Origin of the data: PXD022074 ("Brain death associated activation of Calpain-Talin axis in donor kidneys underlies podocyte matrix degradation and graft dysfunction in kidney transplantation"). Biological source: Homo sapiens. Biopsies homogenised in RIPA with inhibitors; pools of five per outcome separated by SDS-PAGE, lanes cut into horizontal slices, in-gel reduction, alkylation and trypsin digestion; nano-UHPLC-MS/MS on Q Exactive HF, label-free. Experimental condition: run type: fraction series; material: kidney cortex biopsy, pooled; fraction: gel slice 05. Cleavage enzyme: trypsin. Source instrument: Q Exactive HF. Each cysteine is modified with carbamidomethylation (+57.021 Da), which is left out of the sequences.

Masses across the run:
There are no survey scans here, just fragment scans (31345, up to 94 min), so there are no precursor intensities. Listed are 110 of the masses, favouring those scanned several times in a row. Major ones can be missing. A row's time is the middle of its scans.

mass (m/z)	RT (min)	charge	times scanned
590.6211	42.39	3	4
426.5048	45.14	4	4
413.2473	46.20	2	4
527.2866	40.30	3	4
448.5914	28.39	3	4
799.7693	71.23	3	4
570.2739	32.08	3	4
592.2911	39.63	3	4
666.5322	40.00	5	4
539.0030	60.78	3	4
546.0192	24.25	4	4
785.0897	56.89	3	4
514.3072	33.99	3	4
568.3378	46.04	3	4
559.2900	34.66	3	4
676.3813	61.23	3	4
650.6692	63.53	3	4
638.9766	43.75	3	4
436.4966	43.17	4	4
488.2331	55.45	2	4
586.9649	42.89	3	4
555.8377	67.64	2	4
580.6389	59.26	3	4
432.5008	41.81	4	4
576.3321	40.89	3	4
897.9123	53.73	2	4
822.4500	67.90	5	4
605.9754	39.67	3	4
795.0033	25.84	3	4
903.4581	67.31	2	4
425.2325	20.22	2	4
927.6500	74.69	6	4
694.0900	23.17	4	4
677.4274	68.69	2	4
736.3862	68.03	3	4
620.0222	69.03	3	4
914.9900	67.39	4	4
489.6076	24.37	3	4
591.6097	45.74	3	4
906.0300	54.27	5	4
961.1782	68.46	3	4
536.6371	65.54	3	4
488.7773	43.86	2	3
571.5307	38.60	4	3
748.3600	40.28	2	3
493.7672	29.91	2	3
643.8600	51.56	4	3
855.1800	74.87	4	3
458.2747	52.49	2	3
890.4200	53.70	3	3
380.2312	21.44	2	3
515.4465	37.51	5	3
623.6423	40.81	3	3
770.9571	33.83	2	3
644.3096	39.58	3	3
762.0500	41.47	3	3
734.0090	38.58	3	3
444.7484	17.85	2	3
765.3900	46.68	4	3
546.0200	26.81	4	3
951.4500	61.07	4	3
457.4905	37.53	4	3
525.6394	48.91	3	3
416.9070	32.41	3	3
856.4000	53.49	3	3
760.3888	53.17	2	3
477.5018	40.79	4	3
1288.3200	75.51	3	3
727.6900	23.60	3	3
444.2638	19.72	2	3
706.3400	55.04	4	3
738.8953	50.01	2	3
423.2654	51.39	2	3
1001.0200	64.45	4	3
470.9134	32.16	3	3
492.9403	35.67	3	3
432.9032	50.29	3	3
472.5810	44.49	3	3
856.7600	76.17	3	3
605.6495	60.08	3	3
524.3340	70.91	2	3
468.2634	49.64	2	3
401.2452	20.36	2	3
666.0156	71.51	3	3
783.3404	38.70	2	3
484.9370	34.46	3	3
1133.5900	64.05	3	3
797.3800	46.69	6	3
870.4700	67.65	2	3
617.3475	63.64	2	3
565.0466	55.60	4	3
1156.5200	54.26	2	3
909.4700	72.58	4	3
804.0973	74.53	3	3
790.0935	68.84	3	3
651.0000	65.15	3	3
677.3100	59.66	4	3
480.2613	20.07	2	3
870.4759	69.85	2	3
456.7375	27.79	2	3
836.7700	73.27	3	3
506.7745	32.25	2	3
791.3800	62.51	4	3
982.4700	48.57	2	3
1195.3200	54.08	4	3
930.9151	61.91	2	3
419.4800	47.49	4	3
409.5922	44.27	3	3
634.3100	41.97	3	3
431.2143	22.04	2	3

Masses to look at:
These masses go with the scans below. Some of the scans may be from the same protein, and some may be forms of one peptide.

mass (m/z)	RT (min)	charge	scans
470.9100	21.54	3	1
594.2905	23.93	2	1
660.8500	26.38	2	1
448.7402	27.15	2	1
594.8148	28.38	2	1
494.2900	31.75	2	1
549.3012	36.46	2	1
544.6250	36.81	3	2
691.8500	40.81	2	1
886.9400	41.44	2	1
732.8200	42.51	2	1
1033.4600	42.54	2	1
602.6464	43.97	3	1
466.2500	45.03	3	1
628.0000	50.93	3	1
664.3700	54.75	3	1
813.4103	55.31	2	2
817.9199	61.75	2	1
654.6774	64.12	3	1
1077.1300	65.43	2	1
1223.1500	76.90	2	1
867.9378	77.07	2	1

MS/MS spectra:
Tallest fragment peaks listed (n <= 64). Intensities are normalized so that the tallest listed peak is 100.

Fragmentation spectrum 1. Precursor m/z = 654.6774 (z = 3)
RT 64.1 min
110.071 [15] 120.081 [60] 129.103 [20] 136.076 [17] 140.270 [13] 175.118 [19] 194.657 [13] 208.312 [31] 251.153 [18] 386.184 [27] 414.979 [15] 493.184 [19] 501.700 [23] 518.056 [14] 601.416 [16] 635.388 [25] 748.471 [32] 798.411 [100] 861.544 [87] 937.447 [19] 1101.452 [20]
Peptide: ARDDDSGNNGVILFSILR (0.90)
Labelled peaks: 175.118 is y(1)+ | 635.388 is y(5)+ | 748.471 is y(6)+ | 861.544 is y(7)+ | 501.700 is b(10)++ | 1101.452 is b(11)+ | 493.184 is b(10)-NH3++ | 120.081 is Imm-F

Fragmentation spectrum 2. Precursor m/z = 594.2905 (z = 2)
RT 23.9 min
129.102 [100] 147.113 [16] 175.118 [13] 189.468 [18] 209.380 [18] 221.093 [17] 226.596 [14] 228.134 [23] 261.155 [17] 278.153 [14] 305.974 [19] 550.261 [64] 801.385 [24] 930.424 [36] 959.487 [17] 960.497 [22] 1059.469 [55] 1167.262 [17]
Peptide: KEEYQTAYR (0.99)
Labelled peaks: 175.118 is y(1)+ | 801.385 is y(6)+ | 930.424 is y(7)+ | 1059.469 is y(8)+

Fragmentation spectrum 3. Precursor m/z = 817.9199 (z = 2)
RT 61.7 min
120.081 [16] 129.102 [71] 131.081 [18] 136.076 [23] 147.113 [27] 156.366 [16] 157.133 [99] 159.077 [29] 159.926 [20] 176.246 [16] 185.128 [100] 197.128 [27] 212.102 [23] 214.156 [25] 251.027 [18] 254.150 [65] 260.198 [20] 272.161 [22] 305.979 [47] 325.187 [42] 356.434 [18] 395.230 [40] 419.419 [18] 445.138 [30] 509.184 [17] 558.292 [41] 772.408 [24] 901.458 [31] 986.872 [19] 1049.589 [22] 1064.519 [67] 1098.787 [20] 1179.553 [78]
Peptide: LASALDYETLYTFK (0.99)
Labelled peaks: 147.113 is y(1)+ | 395.230 is y(3)+ | 558.292 is y(4)+ | 901.458 is y(7)+ | 1064.519 is y(8)+ | 1179.553 is y(9)+ | 185.128 is b(2)+ | 272.161 is b(3)+ | 129.102 is y(1)-H2O+ | 254.150 is b(3)-H2O+ | 325.187 is b(4)-H2O+ | 157.133 is a(2)+ | 131.081 is internal-AS-CO | 159.077 is internal-AS | 509.184 is internal-DYET | 120.081 is Imm-F | 136.076 is Imm-Y

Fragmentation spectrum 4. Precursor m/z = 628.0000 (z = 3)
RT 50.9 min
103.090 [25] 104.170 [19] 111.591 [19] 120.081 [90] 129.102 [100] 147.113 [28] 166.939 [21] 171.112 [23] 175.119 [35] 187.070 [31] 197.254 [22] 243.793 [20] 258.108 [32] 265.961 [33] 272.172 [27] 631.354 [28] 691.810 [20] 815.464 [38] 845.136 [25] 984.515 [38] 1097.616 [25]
Peptide: ADAVWNKIQEENVIPR (0.90)
Labelled peaks: 175.119 is y(1)+ | 272.172 is y(2)+ | 984.515 is y(8)+ | 1097.616 is y(9)+ | 187.070 is b(2)+ | 258.108 is b(3)+

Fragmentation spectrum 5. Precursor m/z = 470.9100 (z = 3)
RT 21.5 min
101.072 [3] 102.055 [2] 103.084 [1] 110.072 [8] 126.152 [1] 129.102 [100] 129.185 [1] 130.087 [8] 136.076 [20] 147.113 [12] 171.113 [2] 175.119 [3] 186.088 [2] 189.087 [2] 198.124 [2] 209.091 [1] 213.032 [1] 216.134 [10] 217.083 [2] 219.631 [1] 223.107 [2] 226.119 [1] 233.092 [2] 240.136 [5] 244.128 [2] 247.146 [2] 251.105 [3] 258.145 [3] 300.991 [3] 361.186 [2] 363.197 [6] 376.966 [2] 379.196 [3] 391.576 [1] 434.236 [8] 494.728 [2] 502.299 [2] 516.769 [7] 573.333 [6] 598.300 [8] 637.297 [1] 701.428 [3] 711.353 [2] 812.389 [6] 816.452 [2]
Peptide: SKYSEDKANLQK (0.90)
Labelled peaks: 147.113 is y(1)+ | 502.299 is y(4)+ | 573.333 is y(5)+ | 701.428 is y(6)+ | 816.452 is y(7)+ | 516.769 is y(9)++ | 598.300 is y(10)++ | 216.134 is b(2)+ | 379.196 is b(3)+ | 129.102 is y(1)-H2O+ | 130.087 is y(1)-NH3+ | 258.145 is y(2)-NH3+ | 198.124 is b(2)-H2O+ | 361.186 is b(3)-H2O+ | 101.072 is Imm-Q | 102.055 is Imm-E | 136.076 is Imm-Y

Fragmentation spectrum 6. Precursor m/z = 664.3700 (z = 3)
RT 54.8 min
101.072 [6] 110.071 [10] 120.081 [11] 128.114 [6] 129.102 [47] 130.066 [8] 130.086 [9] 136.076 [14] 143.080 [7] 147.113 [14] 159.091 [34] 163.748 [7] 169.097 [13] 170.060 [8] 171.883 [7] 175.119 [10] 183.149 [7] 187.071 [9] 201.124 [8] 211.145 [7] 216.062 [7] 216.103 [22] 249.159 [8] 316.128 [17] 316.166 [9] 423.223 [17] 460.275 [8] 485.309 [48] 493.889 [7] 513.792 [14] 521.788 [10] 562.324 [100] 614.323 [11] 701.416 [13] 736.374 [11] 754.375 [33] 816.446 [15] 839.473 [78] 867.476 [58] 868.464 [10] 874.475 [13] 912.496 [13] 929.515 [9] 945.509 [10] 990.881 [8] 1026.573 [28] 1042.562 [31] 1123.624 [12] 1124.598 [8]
Peptide: VEGRPGASLPPLDLQALEK picked at isotope +1 (0.90)
Labelled peaks: 147.113 is y(1)+ | 460.275 is y(4)+ | 701.416 is y(6)+ | 816.446 is y(7)+ | 929.515 is y(8)+ | 1026.573 is y(9)+ | 513.792 is y(9)++ | 1123.624 is y(10)+ | 562.324 is y(10)++ | 754.375 is b(8)+ | 867.476 is b(9)+ | 129.102 is y(1)-H2O+ | 130.086 is y(1)-NH3+ | 130.066 is y(2)-NH3++ | 912.496 is y(8)-NH3+ | 736.374 is b(8)-H2O+ | 201.124 is a(2)+ | 839.473 is a(9)+ | 183.149 is internal-LP-CO | 187.071 is internal-EG | 211.145 is internal-LP | 423.223 is internal-PPLD | 101.072 is Imm-Q

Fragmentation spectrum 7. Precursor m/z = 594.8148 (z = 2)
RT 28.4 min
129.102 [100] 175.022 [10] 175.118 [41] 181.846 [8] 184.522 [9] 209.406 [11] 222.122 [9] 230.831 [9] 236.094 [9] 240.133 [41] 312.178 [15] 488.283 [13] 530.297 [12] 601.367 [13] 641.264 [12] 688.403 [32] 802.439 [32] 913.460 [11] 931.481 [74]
Peptide: EKENSLEAIR (0.99)
Labelled peaks: 175.118 is y(1)+ | 488.283 is y(4)+ | 601.367 is y(5)+ | 688.403 is y(6)+ | 802.439 is y(7)+ | 931.481 is y(8)+ | 530.297 is y(9)++ | 913.460 is y(8)-H2O+ | 240.133 is b(2)-H2O+

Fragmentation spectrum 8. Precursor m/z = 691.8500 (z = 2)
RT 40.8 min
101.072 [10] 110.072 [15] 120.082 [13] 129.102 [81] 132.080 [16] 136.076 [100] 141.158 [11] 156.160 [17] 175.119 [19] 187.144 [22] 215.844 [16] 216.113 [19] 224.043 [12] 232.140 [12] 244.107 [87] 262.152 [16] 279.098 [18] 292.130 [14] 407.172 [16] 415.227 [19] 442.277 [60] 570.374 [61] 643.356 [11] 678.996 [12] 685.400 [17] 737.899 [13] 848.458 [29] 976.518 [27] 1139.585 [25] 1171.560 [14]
Peptide: GWYQYDKPLGR (0.99)
Labelled peaks: 175.119 is y(1)+ | 232.140 is y(2)+ | 442.277 is y(4)+ | 570.374 is y(5)+ | 685.400 is y(6)+ | 848.458 is y(7)+ | 976.518 is y(8)+ | 1139.585 is y(9)+ | 244.107 is b(2)+ | 407.172 is b(3)+ | 216.113 is a(2)+ | 279.098 is internal-YD | 292.130 is internal-YQ | 101.072 is Imm-Q | 136.076 is Imm-Y

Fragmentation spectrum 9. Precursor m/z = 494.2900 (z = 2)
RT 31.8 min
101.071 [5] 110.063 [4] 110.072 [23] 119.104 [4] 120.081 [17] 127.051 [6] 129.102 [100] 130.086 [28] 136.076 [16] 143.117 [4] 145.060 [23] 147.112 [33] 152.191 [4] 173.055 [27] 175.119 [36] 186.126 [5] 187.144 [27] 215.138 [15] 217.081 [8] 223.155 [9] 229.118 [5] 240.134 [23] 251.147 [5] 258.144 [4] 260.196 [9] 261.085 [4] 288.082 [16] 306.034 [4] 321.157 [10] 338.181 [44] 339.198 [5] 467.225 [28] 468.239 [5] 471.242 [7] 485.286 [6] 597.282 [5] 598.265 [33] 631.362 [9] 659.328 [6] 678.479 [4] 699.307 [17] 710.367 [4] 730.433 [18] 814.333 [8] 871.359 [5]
Peptide: EKVEELIK (0.75) / something unlisted (0.25)
Labelled peaks: 147.112 is y(1)+ | 260.196 is y(2)+ | 631.362 is y(5)+ | 730.433 is y(6)+ | 258.144 is b(2)+ | 129.102 is y(1)-H2O+ | 130.086 is y(1)-NH3+ | 240.134 is b(2)-H2O+ | 339.198 is b(3)-H2O+ | 468.239 is b(4)-H2O+ | 597.282 is b(5)-H2O+ | 598.265 is b(5)-NH3+ | 710.367 is b(6)-H2O+ | 485.286 is precursor-H2O++ | 471.242 is internal-VEEL

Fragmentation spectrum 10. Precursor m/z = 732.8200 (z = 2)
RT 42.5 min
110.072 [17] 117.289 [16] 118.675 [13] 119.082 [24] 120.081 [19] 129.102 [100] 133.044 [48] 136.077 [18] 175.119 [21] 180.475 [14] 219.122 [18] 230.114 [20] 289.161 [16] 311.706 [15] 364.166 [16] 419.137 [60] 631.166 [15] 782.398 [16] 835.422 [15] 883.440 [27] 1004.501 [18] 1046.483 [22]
Peptide: [-17.0265]-QFCYTVEQHNR (0.99)
Labelled peaks: 175.119 is y(1)+ | 289.161 is y(2)+ | 782.398 is y(6)+ | 883.440 is y(7)+ | 419.137 is b(3)+ | 110.072 is Imm-H | 120.081 is Imm-F | 133.044 is Imm-C(cam) | 136.077 is Imm-Y

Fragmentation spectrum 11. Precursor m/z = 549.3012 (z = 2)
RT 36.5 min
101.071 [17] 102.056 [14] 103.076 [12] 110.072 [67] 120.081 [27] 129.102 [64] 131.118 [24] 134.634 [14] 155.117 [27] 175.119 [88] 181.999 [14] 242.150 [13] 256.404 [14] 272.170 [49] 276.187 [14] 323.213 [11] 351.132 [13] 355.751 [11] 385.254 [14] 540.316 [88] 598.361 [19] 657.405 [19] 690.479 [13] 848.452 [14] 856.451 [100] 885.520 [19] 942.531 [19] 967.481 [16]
Peptide: IQEENVIPR (0.99)
Labelled peaks: 175.119 is y(1)+ | 272.170 is y(2)+ | 385.254 is y(3)+ | 598.361 is y(5)+ | 856.451 is y(7)+ | 242.150 is b(2)+ | 967.481 is y(8)-NH3+ | 101.071 is Imm-Q | 102.056 is Imm-E

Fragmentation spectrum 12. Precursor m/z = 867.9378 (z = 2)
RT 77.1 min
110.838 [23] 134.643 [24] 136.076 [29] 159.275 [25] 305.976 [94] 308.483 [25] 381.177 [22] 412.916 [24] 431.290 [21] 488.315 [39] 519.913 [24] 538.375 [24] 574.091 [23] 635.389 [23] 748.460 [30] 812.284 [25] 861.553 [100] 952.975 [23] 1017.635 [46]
Compared with scan 1, the neutral mass is about 227.15 Da lighter. Recurring here: that scan's y(5)+, y(6)+ and y(7)+.
Peptide: DDDSGNNGVILFSILR (0.90)
Labelled peaks: 488.315 is y(4)+ | 635.389 is y(5)+ | 748.460 is y(6)+ | 861.553 is y(7)+ | 1017.635 is y(9)+

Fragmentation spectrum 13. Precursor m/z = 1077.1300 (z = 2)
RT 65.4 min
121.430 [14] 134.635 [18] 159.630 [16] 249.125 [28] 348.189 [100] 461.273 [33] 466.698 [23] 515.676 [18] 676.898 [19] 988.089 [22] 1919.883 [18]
Peptide: TFVIIPELVLPNREVASVR picked at isotope +1 (0.55) / something unlisted (0.45)
Labelled peaks: 676.898 is y(12)++ | 249.125 is b(2)+ | 348.189 is b(3)+ | 461.273 is b(4)+

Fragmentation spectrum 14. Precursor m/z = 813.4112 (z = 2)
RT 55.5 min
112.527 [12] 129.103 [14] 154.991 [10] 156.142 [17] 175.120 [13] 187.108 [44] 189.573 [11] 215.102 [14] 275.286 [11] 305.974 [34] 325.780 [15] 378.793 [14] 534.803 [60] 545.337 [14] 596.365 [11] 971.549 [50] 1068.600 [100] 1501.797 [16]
Peptide: DVNDNPPTLDVASLR (0.90)
Labelled peaks: 175.120 is y(1)+ | 545.337 is y(5)+ | 971.549 is y(9)+ | 1068.600 is y(10)+ | 534.803 is y(10)++ | 215.102 is b(2)+ | 187.108 is a(2)+

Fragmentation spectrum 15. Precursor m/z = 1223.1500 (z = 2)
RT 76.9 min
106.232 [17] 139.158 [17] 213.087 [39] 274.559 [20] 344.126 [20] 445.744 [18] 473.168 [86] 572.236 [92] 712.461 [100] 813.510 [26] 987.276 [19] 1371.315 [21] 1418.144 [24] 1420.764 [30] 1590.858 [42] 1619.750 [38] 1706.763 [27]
Peptide: ALPDMEVVGLNFSSATTPELLLK (0.60) / something unlisted (0.40)
Labelled peaks: 712.461 is y(6)+ | 813.510 is y(7)+ | 1420.764 is y(13)+ | 1590.858 is y(15)+ | 344.126 is internal-PDM | 473.168 is internal-PDME | 572.236 is internal-PDMEV

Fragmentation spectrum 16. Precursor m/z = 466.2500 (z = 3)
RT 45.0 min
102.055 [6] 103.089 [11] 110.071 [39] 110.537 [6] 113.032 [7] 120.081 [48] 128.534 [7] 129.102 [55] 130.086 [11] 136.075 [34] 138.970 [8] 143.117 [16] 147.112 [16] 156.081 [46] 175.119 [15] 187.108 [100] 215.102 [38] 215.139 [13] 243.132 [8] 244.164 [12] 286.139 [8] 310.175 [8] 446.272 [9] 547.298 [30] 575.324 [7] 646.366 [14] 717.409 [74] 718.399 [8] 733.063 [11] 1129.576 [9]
Peptide: no reliable match

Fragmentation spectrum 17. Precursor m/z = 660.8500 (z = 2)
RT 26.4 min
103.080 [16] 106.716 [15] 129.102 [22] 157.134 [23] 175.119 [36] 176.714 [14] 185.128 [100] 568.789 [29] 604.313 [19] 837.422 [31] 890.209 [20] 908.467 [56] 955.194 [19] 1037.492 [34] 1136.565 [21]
Peptide: IAVEAQNKYER (0.99)
Labelled peaks: 175.119 is y(1)+ | 837.422 is y(6)+ | 908.467 is y(7)+ | 1037.492 is y(8)+ | 1136.565 is y(9)+ | 568.789 is y(9)++ | 604.313 is y(10)++ | 185.128 is b(2)+ | 157.134 is a(2)+

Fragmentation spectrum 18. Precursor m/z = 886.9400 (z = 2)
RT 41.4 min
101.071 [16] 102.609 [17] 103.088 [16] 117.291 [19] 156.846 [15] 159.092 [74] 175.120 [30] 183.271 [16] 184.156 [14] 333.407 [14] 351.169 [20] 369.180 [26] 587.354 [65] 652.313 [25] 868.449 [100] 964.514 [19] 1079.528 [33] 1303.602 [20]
Peptide: none found

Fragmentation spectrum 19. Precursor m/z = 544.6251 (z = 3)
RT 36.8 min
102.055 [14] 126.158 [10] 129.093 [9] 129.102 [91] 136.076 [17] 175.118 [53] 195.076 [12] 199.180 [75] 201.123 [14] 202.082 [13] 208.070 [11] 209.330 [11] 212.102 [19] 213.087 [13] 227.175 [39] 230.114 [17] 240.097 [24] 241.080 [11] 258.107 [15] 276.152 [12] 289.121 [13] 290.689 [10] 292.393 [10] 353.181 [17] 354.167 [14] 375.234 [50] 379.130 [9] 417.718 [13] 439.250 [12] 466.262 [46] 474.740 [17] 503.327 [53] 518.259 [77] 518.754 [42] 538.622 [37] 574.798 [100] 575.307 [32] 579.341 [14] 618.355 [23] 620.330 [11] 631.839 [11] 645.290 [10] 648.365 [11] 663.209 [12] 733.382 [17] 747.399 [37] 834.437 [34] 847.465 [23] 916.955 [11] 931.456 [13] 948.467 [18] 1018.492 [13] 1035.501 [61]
Peptide: QELILSNSEDKSIR (0.99)
Labelled peaks: 175.118 is y(1)+ | 375.234 is y(3)+ | 503.327 is y(4)+ | 618.355 is y(5)+ | 747.399 is y(6)+ | 834.437 is y(7)+ | 417.718 is y(7)++ | 948.467 is y(8)+ | 474.740 is y(8)++ | 1035.501 is y(9)+ | 518.259 is y(9)++ | 574.798 is y(10)++ | 258.107 is b(2)+ | 931.456 is y(8)-NH3+ | 240.097 is b(2)-H2O+ | 241.080 is b(2)-NH3+ | 353.181 is b(3)-H2O+ | 354.167 is b(3)-NH3+ | 466.262 is b(4)-H2O+ | 579.341 is b(5)-H2O+ | 230.114 is a(2)+ | 538.622 is precursor-H2O+++ | 199.180 is internal-LI-CO | 201.123 is internal-LS | 202.082 is internal-SN | 227.175 is internal-LI | 102.055 is Imm-E

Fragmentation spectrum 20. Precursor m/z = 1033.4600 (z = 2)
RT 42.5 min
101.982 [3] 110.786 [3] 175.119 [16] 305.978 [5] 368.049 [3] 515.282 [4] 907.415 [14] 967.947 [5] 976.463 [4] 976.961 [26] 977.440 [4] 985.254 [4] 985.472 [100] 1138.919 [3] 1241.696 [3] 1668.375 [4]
Peptide: EMFEVTGLHDVDQGWM[+15.9949]R (0.55) / something unlisted (0.45)
Labelled peaks: 175.119 is y(1)+ | 907.415 is b(8)+

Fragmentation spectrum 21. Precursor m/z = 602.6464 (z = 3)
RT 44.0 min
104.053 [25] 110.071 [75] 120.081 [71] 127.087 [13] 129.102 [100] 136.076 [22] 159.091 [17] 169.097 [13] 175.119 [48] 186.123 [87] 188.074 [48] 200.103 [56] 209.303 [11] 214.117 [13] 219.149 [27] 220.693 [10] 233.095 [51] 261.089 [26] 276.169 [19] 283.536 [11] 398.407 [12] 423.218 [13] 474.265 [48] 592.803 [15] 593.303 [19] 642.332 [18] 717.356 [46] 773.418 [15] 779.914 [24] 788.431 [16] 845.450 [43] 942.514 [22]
Peptide: MEAQLFQLKNEPTTR (0.90)
Labelled peaks: 175.119 is y(1)+ | 276.169 is y(2)+ | 474.265 is y(4)+ | 717.356 is y(6)+ | 845.450 is y(7)+ | 773.418 is y(13)++ | 261.089 is b(2)+ | 593.303 is b(10)-H2O++ | 233.095 is a(2)+ | 104.053 is Imm-M | 120.081 is Imm-F

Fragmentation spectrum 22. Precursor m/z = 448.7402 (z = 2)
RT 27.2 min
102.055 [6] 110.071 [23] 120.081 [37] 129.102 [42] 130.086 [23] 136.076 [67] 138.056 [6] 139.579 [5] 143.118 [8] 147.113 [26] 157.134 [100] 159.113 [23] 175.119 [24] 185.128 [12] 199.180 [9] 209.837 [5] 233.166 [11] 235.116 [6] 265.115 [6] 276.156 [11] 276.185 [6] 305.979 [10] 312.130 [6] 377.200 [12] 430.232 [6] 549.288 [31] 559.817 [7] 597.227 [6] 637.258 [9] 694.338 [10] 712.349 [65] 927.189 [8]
Peptide: ALYTATEK (0.99)
Labelled peaks: 147.113 is y(1)+ | 276.156 is y(2)+ | 377.200 is y(3)+ | 549.288 is y(5)+ | 712.349 is y(6)+ | 185.128 is b(2)+ | 129.102 is y(1)-H2O+ | 130.086 is y(1)-NH3+ | 430.232 is y(4)-H2O+ | 694.338 is y(6)-H2O+ | 157.134 is a(2)+ | 102.055 is Imm-E | 136.076 is Imm-Y

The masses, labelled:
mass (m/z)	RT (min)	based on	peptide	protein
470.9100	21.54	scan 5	SKYSEDKANLQK	GCC2
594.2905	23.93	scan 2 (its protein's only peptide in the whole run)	KEEYQTAYR	IFT140 (rests on one peptide)
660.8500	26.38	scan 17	IAVEAQNKYER	TPR
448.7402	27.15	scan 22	ALYTATEK	CLIP1
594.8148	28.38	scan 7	EKENSLEAIR	CLIP1
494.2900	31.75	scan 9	EKVEELIK (uncertain)	-
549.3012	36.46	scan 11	IQEENVIPR	LRPPRC
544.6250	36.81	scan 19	QELILSNSEDKSIR	COPA
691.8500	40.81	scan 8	GWYQYDKPLGR	EHHADH
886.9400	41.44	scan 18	no label	-
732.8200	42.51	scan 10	[-17.0265]-QFCYTVEQHNR	GCC2
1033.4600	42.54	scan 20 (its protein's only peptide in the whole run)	EMFEVTGLHDVDQGWM[+15.9949]R (uncertain)	CHID1, if the peptide is right (rests on one peptide)
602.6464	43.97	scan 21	MEAQLFQLKNEPTTR	GCC2
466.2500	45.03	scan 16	no label	-
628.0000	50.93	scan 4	ADAVWNKIQEENVIPR	LRPPRC
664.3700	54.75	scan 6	VEGRPGASLPPLDLQALEK picked at isotope +1	PC
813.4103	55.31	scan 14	DVNDNPPTLDVASLR	CDHR2
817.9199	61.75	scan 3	LASALDYETLYTFK	CDHR2
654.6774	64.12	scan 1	ARDDDSGNNGVILFSILR	CDHR2
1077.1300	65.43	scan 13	TFVIIPELVLPNREVASVR picked at isotope +1 (uncertain)	CDHR2, if the peptide is right
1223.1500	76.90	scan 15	ALPDMEVVGLNFSSATTPELLLK (uncertain)	DYNC1H1, if the peptide is right
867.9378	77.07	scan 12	DDDSGNNGVILFSILR	CDHR2

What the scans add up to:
- Scans 1, 3, 12 and 14: 4 peptides of Cadherin-related family member 2 (CDHR2, Q9BYE9). These scans cover residues 81-94, 800-814 and 953-970 of its 1310 residues. Scan 13 may belong here too.
- Scans 4 and 11: 2 peptides of Leucine-rich PPR motif-containing protein, mitochondrial (LRPPRC, P42704). These scans cover residues 974-989 of its 1394 residues.
- Scans 5, 10 and 21: 3 peptides of GRIP and coiled-coil domain-containing protein 2 (GCC2, Q8IWJ2). These scans cover residues 143-154, 414-424 and 1468-1482 of its 1684 residues.
- Scans 7 and 22: 2 peptides of CAP-Gly domain-containing linker protein 1 (CLIP1, P30622). These scans cover residues 590-597 and 705-714 of its 1438 residues.